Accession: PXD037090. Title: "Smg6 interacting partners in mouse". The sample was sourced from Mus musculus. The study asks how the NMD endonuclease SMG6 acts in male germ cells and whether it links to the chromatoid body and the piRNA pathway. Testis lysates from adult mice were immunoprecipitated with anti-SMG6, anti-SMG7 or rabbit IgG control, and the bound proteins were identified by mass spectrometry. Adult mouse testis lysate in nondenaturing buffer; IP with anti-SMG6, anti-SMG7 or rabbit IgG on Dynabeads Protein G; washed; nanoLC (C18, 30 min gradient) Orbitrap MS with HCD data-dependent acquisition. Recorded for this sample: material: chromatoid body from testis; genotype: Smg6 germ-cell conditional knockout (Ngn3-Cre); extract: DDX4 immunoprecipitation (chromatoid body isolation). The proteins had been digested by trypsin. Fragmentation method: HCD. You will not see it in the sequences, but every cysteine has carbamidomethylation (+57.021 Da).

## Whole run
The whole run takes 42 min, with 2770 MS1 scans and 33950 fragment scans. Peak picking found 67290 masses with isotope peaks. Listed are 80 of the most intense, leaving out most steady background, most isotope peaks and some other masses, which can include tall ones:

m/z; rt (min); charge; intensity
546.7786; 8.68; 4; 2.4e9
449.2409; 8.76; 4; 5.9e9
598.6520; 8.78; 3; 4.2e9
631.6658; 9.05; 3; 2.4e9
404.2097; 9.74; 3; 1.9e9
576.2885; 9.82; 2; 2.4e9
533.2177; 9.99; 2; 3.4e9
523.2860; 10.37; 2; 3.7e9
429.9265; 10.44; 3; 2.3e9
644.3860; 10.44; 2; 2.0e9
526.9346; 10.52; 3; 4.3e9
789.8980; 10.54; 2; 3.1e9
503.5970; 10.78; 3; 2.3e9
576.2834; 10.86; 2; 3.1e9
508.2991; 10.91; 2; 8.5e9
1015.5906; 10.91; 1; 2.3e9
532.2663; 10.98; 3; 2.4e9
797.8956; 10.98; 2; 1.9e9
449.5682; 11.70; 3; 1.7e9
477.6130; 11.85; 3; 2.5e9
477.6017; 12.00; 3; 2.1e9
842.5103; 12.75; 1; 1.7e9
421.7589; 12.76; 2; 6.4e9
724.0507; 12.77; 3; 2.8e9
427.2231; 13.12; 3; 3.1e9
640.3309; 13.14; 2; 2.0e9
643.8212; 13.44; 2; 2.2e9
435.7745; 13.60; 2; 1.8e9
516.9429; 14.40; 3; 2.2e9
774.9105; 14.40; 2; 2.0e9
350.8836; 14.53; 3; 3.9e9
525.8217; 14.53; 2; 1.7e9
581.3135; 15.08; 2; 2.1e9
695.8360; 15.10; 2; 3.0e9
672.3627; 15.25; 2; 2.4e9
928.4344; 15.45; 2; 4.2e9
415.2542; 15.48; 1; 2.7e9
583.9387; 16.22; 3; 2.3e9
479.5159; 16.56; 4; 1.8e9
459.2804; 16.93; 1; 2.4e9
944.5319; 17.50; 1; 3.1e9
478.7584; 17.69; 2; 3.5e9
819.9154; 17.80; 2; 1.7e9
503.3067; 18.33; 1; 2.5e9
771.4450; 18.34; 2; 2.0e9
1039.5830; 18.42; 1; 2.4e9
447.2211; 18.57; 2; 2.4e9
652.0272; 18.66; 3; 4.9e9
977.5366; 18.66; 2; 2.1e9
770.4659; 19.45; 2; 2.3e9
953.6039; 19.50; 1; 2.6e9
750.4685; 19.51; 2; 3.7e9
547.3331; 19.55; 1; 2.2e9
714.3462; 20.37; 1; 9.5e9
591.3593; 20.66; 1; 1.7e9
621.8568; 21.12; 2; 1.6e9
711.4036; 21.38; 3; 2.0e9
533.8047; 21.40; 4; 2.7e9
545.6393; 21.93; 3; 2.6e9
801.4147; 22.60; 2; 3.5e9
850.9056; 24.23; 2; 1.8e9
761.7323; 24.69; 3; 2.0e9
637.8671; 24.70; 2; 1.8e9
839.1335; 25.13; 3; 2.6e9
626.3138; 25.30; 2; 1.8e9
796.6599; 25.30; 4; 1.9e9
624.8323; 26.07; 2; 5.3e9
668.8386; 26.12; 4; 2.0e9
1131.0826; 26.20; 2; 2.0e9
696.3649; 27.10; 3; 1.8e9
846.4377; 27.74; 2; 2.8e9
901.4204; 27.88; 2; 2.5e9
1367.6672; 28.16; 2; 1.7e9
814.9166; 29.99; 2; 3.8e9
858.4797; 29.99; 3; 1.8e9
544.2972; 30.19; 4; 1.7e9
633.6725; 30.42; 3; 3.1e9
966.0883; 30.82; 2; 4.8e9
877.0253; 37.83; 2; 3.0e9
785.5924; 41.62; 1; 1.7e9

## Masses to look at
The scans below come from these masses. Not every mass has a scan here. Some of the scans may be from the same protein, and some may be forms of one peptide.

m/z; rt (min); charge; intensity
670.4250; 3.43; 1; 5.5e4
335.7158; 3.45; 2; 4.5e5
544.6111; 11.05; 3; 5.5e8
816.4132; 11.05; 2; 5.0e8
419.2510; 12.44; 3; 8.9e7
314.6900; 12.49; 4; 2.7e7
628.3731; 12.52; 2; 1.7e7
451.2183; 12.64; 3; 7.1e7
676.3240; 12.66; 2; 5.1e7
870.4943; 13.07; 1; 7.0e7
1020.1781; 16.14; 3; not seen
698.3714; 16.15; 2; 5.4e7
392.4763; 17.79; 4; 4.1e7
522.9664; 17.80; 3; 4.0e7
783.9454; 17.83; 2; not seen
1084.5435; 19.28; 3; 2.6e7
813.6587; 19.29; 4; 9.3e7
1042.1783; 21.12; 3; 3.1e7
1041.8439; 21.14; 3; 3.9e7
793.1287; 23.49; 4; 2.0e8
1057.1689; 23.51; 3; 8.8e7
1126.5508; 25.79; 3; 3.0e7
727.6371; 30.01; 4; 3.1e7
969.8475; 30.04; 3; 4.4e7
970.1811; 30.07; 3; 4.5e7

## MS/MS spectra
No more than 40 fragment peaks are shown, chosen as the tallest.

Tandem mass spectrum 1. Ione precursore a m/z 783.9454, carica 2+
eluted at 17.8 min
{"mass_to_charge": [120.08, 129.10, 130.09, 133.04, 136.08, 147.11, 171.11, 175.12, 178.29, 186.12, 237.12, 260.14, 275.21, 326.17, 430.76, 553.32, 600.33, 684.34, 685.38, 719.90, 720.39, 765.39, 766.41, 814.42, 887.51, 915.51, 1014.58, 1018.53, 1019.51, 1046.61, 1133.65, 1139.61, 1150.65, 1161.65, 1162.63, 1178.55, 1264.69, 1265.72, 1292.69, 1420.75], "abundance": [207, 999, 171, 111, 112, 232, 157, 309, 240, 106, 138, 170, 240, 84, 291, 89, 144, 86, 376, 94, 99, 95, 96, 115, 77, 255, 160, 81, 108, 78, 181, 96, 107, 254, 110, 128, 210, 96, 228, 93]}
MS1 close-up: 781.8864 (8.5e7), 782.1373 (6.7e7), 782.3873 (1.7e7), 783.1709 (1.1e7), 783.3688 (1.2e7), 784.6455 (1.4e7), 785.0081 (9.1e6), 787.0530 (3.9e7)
Possible identities:
1. IFRQQLEVFMKK (very high)
Protein: Betaine--homocysteine S-methyltransferase 1 (Bhmt, O35490)
Peak labels:
mz,ion
147.11,y1
275.21,y2
553.32,y4
1150.65,y9
915.51,b7
1014.58,b8
1161.65,b9
1292.69,b10
1420.75,b11
129.10,y1-H2O
130.09,y1-NH3
887.51,a7
1133.65,a9
1264.69,a10
120.08,immonium F

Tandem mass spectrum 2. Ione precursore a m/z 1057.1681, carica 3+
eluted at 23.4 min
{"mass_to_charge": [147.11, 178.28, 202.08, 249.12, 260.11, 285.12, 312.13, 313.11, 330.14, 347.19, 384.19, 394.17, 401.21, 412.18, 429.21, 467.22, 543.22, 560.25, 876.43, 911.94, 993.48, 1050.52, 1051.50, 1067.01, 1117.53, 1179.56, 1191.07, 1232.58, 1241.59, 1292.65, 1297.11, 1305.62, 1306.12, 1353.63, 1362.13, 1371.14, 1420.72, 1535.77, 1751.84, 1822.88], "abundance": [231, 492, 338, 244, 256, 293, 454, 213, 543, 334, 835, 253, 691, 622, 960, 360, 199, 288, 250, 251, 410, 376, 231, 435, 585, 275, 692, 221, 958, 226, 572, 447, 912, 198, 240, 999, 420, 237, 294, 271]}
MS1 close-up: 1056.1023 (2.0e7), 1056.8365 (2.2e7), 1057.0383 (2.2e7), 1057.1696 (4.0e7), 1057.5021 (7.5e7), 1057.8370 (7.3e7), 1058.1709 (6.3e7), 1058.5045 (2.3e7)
Possible identities:
1. AGSNVMQTFTFYASEDKLENRGNYVAEK (very high)
Protein: Betaine--homocysteine S-methyltransferase 1 (Bhmt, O35490)
Peak labels:
mz,ion
147.11,y1
347.19,y3
1050.52,y9
1179.56,y10
1292.65,y11
1535.77,y13
1751.84,y15
876.43,y15^2
1822.88,y16
911.94,y16^2
993.48,y17^2
1067.01,y18^2
1117.53,y19^2
1191.07,y20^2
1241.59,y21^2
1305.62,y22^2
1371.14,y23^2
330.14,b4
429.21,b5
560.25,b6
1232.58,y21-H2O^2
1297.11,y22-NH3^2
1362.13,y23-H2O^2
312.13,b4-H2O
313.11,b4-NH3
412.18,b5-NH3
543.22,b6-NH3
401.21,a5
202.08,int SN
249.12,int TF
260.11,int MQ
1306.12,y22^2 13C

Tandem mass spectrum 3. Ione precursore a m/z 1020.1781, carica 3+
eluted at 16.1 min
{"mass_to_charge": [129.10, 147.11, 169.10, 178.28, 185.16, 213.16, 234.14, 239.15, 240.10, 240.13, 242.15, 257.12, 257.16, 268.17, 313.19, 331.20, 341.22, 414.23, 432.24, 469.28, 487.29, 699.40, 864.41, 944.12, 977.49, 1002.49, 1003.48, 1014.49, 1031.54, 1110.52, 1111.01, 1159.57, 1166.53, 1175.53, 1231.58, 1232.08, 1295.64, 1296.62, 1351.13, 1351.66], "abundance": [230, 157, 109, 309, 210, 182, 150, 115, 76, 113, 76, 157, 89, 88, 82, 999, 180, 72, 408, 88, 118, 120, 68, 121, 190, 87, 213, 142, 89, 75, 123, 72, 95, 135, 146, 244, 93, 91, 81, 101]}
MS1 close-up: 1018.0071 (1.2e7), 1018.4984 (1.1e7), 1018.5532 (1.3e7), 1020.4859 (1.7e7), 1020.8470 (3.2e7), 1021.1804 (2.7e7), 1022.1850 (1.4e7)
Possible identities:
1. VLQQKLEAIEDDSGRETDSSSAPAVTPSK (high)
Protein: Ubiquitin carboxyl-terminal hydrolase 14 (Usp14, Q9JMA1)
Peak labels:
mz,ion
147.11,y1
234.14,y2
331.20,y3
432.24,y4
699.40,y7
1031.54,y11
1110.52,y22^2
1231.58,y24^2
1295.64,y25^2
213.16,b2
341.22,b3
469.28,b4
1014.49,b18^2
129.10,y1-H2O
313.19,y3-H2O
414.23,y4-H2O
257.16,y5-H2O^2
1166.53,y23-NH3^2
1351.13,y26-NH3^2
185.16,a2
169.10,int AP
240.13,int APA
242.15,int LQ
257.12,int QQ
268.17,int PAV
1232.08,y24^2 13C

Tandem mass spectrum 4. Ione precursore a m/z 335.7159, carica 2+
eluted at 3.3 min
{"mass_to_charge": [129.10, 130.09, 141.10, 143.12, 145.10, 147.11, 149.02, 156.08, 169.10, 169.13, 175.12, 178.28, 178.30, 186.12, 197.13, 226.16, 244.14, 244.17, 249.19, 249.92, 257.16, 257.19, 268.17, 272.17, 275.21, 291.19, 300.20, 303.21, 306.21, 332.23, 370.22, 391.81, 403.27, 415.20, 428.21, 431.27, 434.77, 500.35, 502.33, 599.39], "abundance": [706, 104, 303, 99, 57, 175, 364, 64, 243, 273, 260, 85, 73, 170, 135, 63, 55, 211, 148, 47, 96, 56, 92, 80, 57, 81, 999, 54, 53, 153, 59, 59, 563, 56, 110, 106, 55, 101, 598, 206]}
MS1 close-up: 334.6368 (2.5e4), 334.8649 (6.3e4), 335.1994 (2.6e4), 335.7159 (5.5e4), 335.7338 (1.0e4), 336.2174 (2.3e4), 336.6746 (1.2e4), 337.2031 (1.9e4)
Possible identities:
1. APVAGKK (very high)
Protein: Betaine--homocysteine S-methyltransferase 1 (Bhmt, O35490)
Peak labels:
mz,ion
147.11,y1
275.21,y2
332.23,y3
403.27,y4
502.33,y5
599.39,y6
300.20,y6^2
169.10,b2
268.17,b3
129.10,y1-H2O
130.09,y1-NH3
257.19,y2-H2O
141.10,a2
169.13,int PV-CO
186.12,int GK
197.13,int PV
257.16,int AGK

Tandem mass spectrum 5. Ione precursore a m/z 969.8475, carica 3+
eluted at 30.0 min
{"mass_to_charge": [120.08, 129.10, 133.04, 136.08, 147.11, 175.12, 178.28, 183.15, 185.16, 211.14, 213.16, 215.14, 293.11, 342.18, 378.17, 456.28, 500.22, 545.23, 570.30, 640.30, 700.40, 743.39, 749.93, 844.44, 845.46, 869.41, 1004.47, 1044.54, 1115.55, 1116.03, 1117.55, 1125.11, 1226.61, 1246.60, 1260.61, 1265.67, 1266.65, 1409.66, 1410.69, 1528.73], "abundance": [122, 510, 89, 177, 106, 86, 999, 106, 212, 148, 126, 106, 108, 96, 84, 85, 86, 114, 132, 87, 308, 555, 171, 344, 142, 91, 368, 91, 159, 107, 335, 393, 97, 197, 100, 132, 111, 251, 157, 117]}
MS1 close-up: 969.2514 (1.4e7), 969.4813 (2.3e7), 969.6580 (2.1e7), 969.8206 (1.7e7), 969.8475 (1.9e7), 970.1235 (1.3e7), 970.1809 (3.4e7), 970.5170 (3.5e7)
Possible identities:
1. VLKDVKFPLMLDVYELCTPELQEK (high)
Protein: Ubiquitin carboxyl-terminal hydrolase 14 (Usp14, Q9JMA1)
Peak labels:
mz,ion
147.11,y1
743.39,y6
844.44,y7
1004.47,y8
1117.55,y9
1246.60,y10
1409.66,y11
213.16,b2
456.28,b4
700.40,b12^2
749.93,b13^2
129.10,y1-H2O
185.16,a2
183.15,int PL-CO
211.14,int PL
293.11,int YE
342.18,int PLM
120.08,immonium F
133.04,immonium C(cam)
136.08,immonium Y

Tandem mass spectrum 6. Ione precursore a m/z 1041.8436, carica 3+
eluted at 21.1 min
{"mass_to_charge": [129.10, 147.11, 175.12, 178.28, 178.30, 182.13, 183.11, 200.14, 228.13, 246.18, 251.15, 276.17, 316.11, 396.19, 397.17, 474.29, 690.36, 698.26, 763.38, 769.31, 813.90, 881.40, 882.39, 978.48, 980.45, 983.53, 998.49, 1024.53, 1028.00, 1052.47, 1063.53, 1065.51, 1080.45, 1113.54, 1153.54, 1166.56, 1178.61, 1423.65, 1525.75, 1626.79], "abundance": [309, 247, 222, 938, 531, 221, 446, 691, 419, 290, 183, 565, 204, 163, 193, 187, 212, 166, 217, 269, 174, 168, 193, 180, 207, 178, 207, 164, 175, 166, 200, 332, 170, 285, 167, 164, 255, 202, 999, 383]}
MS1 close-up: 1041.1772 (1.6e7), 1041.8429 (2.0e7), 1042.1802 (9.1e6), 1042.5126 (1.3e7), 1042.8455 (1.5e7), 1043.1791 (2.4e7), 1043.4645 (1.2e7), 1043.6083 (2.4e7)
Possible identities:
1. QVADEGDALVAGGVSQTPSYLSCKSEVEVK (high)
Protein: Betaine--homocysteine S-methyltransferase 1 (Bhmt, O35490)
Peak labels:
mz,ion
147.11,y1
246.18,y2
474.29,y4
690.36,y6
978.48,y8
1065.51,y9
1178.61,y10
1525.75,y13
763.38,y13^2
1626.79,y14
813.90,y14^2
1028.00,y19^2
1063.53,y20^2
228.13,b2
998.49,b10
129.10,y1-H2O
396.19,b4-H2O
397.17,b4-NH3
698.26,b7-NH3
769.31,b8-NH3
881.40,b9-H2O
882.39,b9-NH3
980.45,b10-H2O
1052.47,b11-NH3
200.14,a2
316.11,int ADE

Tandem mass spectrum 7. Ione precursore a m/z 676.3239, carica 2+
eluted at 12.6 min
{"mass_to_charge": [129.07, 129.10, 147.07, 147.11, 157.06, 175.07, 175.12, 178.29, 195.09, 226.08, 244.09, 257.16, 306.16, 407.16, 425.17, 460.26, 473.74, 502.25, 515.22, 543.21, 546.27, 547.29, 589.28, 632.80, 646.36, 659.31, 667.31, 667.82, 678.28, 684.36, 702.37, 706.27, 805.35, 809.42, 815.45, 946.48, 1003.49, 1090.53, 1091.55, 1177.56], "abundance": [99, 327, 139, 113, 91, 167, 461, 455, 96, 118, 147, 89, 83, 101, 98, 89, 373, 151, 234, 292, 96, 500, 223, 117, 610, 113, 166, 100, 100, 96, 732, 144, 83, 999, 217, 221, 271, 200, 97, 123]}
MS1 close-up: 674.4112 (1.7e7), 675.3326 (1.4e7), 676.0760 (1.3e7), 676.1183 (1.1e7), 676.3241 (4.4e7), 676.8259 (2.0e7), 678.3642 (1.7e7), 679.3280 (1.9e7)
Possible identities:
1. SSSSGHYVSWVR (very high)
Protein: Ubiquitin carboxyl-terminal hydrolase 14 (Usp14, Q9JMA1)
Peak labels:
mz,ion
175.12,y1
460.26,y3
547.29,y4
646.36,y5
809.42,y6
946.48,y7
473.74,y7^2
1003.49,y8
502.25,y8^2
1090.53,y9
1177.56,y10
589.28,y10^2
632.80,y11^2
175.07,b2
543.21,b6
706.27,b7
257.16,y2-NH3
157.06,b2-H2O
244.09,b3-H2O
147.07,a2
515.22,a6
678.28,a7
667.31,precursor-H2O^2
195.09,int GH

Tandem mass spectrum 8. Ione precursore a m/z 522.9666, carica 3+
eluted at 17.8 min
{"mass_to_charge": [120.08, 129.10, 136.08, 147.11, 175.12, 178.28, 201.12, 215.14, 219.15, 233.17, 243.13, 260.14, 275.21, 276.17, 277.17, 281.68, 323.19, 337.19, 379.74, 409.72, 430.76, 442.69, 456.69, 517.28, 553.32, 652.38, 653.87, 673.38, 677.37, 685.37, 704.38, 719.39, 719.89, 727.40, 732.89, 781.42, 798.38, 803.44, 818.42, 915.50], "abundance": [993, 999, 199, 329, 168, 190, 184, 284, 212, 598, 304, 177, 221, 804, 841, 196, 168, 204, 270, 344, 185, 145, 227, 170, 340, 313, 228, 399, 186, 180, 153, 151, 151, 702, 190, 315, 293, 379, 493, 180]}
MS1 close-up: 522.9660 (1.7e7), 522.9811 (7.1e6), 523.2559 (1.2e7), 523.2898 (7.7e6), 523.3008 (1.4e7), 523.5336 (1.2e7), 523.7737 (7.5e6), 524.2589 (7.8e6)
The same neutral mass as scan 1, in a different charge state and at about the same time. Recurring here: that scan's b7, y1, y2 and y4.
Possible identities:
1. IFRQQLEVFMKK (very high)
Protein: Betaine--homocysteine S-methyltransferase 1 (Bhmt, O35490)
Peak labels:
mz,ion
147.11,y1
275.21,y2
553.32,y4
652.38,y5
781.42,y6
653.87,y10^2
727.40,y11^2
673.38,b5
337.19,b5^2
915.50,b7
129.10,y1-H2O
233.17,a2
517.28,precursor-NH3^3
120.08,immonium F

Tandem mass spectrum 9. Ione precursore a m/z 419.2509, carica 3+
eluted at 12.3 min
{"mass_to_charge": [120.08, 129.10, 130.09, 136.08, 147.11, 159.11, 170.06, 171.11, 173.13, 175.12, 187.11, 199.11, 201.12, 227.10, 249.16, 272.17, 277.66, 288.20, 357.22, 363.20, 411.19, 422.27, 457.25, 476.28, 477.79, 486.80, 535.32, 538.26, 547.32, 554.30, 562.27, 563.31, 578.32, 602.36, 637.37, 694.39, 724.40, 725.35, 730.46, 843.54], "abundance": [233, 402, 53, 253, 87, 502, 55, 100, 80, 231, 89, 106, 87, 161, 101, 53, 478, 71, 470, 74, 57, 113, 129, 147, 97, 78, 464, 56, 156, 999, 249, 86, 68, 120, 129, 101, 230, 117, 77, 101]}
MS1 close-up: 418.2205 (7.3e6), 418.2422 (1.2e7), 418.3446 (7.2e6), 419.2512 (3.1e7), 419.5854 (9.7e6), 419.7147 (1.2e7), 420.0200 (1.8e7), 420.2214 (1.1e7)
Possible identities:
1. SVPELKDALKR (very high)
Protein: Ubiquitin carboxyl-terminal hydrolase 14 (Usp14, Q9JMA1)
Peak labels:
mz,ion
175.12,y1
602.36,y5
730.46,y6
843.54,y7
422.27,y7^2
486.80,y8^2
535.32,y9^2
187.11,b2
357.22,y6-NH3^2
477.79,y8-H2O^2
159.11,a2

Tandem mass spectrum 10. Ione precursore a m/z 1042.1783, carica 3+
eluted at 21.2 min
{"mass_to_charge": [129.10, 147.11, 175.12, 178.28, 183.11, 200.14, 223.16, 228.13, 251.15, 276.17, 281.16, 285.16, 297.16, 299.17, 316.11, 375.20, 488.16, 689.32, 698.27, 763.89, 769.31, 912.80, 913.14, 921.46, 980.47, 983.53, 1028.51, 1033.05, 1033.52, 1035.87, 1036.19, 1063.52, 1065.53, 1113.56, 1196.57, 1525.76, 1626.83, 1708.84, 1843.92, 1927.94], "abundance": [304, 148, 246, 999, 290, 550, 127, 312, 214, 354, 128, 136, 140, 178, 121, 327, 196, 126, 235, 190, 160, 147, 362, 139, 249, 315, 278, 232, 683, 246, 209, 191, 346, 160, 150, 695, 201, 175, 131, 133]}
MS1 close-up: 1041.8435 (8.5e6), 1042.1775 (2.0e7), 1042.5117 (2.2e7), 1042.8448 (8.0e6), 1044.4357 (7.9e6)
Possible identities:
1. QVADEGDALVAGGVSQTPSYLSCKSEVEVK picked at isotope +1 (high)
Protein: Betaine--homocysteine S-methyltransferase 1 (Bhmt, O35490)
Peak labels:
mz,ion
147.11,y1
1065.53,y9
1525.76,y13
921.46,y16^2
1063.52,y20^2
228.13,b2
299.17,b3
129.10,y1-H2O
281.16,b3-H2O
698.27,b7-NH3
769.31,b8-NH3
980.47,b10-H2O
200.14,a2
285.16,int VAGG
316.11,int ADE

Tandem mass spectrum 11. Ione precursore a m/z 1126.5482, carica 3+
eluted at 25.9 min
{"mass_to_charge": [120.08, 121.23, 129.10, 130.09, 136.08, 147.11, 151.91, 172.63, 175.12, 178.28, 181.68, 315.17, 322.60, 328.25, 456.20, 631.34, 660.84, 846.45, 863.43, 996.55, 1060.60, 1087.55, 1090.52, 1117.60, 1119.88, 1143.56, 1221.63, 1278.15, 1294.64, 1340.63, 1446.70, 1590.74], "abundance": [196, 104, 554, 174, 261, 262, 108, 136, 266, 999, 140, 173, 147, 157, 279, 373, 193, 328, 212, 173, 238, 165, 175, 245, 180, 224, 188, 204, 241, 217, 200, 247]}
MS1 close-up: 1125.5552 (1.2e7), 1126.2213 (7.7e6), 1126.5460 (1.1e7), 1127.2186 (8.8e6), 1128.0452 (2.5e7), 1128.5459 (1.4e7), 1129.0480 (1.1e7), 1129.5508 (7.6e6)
Possible identities: no peptide assigned

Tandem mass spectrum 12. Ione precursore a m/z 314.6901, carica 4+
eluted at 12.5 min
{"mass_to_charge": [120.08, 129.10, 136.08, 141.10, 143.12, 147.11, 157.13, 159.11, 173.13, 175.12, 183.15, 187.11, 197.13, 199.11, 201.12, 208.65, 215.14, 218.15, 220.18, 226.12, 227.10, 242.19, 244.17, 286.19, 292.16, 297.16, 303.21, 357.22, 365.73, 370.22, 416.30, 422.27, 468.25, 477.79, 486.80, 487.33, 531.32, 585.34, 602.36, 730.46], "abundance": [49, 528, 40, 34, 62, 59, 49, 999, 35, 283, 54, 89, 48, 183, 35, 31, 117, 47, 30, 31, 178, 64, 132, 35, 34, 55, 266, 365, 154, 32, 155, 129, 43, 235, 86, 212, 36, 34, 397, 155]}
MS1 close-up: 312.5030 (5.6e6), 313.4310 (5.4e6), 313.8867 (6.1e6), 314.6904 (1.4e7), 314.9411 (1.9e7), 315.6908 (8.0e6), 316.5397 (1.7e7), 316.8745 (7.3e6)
Same neutral mass as scan 9, in a different charge state and at about the same time. The peaks in common include that scan's b2, y1, y5, y6, y7^2 and y8^2.
Possible identities:
1. SVPELKDALKR (very high)
Protein: Ubiquitin carboxyl-terminal hydrolase 14 (Usp14, Q9JMA1)
Peak labels:
mz,ion
175.12,y1
303.21,y2
416.30,y3
208.65,y3^2
487.33,y4
244.17,y4^2
602.36,y5
730.46,y6
365.73,y6^2
422.27,y7^2
486.80,y8^2
357.22,y9^3
187.11,b2
286.19,y2-NH3
585.34,y5-NH3
477.79,y8-H2O^2
159.11,a2
197.13,int VP
199.11,int PE-CO
227.10,int PE
242.19,int LK

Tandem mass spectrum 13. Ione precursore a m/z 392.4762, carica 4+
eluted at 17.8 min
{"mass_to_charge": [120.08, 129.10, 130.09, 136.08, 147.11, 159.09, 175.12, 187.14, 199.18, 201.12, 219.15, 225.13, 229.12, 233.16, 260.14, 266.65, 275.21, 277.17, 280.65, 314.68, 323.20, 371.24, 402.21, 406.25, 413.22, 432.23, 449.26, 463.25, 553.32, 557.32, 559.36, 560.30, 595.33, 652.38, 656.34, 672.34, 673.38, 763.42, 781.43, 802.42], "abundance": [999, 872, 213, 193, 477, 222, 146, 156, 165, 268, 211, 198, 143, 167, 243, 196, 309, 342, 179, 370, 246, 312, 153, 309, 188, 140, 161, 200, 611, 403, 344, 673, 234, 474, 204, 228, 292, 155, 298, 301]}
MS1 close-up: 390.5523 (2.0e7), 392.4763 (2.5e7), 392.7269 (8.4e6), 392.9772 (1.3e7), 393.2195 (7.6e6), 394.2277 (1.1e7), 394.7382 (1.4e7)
Same neutral mass as scan 1, in a different charge state and at about the same time. Shared peaks include that scan's y1, y2 and y4.
Possible identities:
1. IFRQQLEVFMKK (very high)
Protein: Betaine--homocysteine S-methyltransferase 1 (Bhmt, O35490)
Peak labels:
mz,ion
147.11,y1
275.21,y2
406.25,y3
553.32,y4
652.38,y5
781.43,y6
673.38,b5
129.10,y1-H2O
130.09,y1-NH3
763.42,y6-H2O
656.34,b5-NH3
233.16,a2
201.12,int EV-CO
229.12,int EV
260.14,int MK
413.22,int RQQ
432.23,int FRQ
560.30,int FRQQ
120.08,immonium F

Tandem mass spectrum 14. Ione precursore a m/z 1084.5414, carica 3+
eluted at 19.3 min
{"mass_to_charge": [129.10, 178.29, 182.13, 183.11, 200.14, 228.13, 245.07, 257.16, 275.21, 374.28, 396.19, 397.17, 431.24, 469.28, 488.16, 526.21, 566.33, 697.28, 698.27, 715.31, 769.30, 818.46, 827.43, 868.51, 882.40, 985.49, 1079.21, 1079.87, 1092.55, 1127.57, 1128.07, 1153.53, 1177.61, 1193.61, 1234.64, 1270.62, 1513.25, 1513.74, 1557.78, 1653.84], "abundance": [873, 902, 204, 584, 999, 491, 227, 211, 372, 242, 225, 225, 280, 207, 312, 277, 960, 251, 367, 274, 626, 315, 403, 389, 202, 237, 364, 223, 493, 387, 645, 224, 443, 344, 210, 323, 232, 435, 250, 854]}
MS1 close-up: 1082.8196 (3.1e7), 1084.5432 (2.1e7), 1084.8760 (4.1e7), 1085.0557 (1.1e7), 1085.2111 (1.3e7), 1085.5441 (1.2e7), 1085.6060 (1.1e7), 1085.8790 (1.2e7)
Compared with scan 6, the neutral mass is about 128.09 Da heavier. Recurring here: that scan's b2. Shifted by that mass: that scan's y1 to 275.21 (y2 here), y2 to 374.28 (y3 here), y6 to 818.46 (y7 here), y9 to 1193.61 (y10 here), y13 to 1653.84 (y14 here).
Possible identities:
1. QVADEGDALVAGGVSQTPSYLSCKSEVEVKK (high)
Protein: Betaine--homocysteine S-methyltransferase 1 (Bhmt, O35490)
Peak labels:
mz,ion
275.21,y2
374.28,y3
818.46,y7
1193.61,y10
1653.84,y14
827.43,y14^2
985.49,y17^2
1127.57,y21^2
228.13,b2
129.10,y1-H2O
396.19,b4-H2O
397.17,b4-NH3
526.21,b5-NH3
697.28,b7-H2O
698.27,b7-NH3
769.30,b8-NH3
882.40,b9-NH3
200.14,a2
245.07,int DE
1128.07,y21^2 13C

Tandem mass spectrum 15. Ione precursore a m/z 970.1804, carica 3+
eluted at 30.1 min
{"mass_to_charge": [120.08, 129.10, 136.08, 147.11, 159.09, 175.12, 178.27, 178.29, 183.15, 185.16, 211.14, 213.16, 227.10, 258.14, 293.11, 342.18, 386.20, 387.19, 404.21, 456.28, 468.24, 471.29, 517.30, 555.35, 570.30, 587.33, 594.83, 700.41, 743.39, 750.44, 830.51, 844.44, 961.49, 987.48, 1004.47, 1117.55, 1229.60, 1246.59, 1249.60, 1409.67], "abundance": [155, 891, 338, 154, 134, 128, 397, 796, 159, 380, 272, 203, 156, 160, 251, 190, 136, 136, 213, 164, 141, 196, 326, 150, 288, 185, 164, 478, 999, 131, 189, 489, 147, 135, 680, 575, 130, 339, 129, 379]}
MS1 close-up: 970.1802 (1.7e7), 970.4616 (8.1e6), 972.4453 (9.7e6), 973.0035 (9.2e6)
Possible identities:
1. VLKDVKFPLMLDVYELCTPELQEK picked at isotope +1 (very high)
Protein: Ubiquitin carboxyl-terminal hydrolase 14 (Usp14, Q9JMA1)
Peak labels:
mz,ion
147.11,y1
404.21,y3
517.30,y4
743.39,y6
844.44,y7
1004.47,y8
1117.55,y9
1246.59,y10
1409.67,y11
213.16,b2
456.28,b4
555.35,b5
830.51,b7
700.41,b12^2
129.10,y1-H2O
258.14,y2-H2O
386.20,y3-H2O
387.19,y3-NH3
185.16,a2
183.15,int PL-CO
211.14,int PL
227.10,int PE
293.11,int YE
342.18,int PLM
468.24,int PELQ
471.29,int KDVK
570.30,int PLMLD
120.08,immonium F
136.08,immonium Y

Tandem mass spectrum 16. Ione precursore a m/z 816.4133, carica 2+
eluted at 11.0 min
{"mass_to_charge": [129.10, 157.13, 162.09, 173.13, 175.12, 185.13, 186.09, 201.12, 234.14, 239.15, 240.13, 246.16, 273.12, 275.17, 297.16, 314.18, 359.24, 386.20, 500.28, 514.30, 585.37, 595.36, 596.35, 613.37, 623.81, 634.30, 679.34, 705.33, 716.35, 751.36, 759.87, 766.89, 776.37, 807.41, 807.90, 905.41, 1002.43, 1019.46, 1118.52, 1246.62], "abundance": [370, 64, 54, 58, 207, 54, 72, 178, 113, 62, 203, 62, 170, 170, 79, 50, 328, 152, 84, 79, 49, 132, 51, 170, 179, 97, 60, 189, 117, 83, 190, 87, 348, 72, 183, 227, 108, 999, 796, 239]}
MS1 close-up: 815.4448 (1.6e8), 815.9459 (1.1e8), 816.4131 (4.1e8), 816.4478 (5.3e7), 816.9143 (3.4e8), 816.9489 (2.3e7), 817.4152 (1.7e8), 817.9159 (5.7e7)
Possible identities:
1. ISGQKVNEAACDIAR (very high)
Protein: Betaine--homocysteine S-methyltransferase 1 (Bhmt, O35490)
Peak labels:
mz,ion
175.12,y1
246.16,y2
359.24,y3
634.30,y5
705.33,y6
776.37,y7
905.41,y8
1019.46,y9
1118.52,y10
1246.62,y11
623.81,y11^2
716.35,y13^2
759.87,y14^2
201.12,b2
386.20,b4
514.30,b5
613.37,b6
1002.43,y9-NH3
751.36,y14-NH3^2
240.13,b3-H2O
595.36,b6-H2O
596.35,b6-NH3
173.13,a2
585.37,a6
807.41,precursor-H2O^2
807.90,precursor-NH3^2
157.13,int IA-CO
185.13,int IA
186.09,int GQ
273.12,int SGQ
314.18,int GQK

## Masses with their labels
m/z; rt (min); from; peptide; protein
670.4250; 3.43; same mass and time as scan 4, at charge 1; APVAGKK; Bhmt
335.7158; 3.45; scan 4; APVAGKK; Bhmt
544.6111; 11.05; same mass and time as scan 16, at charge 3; ISGQKVNEAACDIAR; Bhmt
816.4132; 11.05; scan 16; ISGQKVNEAACDIAR; Bhmt
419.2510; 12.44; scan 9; SVPELKDALKR; Usp14
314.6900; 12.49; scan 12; SVPELKDALKR; Usp14
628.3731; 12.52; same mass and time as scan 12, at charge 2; SVPELKDALKR; Usp14
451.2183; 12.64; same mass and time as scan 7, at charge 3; SSSSGHYVSWVR; Usp14
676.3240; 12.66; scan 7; SSSSGHYVSWVR; Usp14
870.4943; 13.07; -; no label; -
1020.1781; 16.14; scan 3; VLQQKLEAIEDDSGRETDSSSAPAVTPSK; Usp14
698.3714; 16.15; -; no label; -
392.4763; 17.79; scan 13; IFRQQLEVFMKK; Bhmt
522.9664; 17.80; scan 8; IFRQQLEVFMKK; Bhmt
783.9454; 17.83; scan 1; IFRQQLEVFMKK; Bhmt
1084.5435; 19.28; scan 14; QVADEGDALVAGGVSQTPSYLSCKSEVEVKK; Bhmt
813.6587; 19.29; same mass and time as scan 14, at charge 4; QVADEGDALVAGGVSQTPSYLSCKSEVEVKK; Bhmt
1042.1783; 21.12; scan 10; QVADEGDALVAGGVSQTPSYLSCKSEVEVK picked at isotope +1; Bhmt
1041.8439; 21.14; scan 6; QVADEGDALVAGGVSQTPSYLSCKSEVEVK; Bhmt
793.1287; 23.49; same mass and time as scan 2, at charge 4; AGSNVMQTFTFYASEDKLENRGNYVAEK; Bhmt
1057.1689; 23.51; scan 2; AGSNVMQTFTFYASEDKLENRGNYVAEK; Bhmt
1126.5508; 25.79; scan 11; no label; -
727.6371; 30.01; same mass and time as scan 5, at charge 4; VLKDVKFPLMLDVYELCTPELQEK; Usp14
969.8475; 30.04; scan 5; VLKDVKFPLMLDVYELCTPELQEK; Usp14
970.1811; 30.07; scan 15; VLKDVKFPLMLDVYELCTPELQEK picked at isotope +1; Usp14

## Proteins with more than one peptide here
- Scans 1, 2, 4, 6, 8, 10, 13, 14 and 16: 6 peptides of Betaine--homocysteine S-methyltransferase 1 (Bhmt, O35490). These scans cover residues 2-8 and 66-151 of its 407 residues.
- Scans 3, 5, 7, 9, 12 and 15: 4 peptides of Ubiquitin carboxyl-terminal hydrolase 14 (Usp14, Q9JMA1). These scans cover residues 125-135, 210-238, 343-366 and 429-440 of its 493 residues.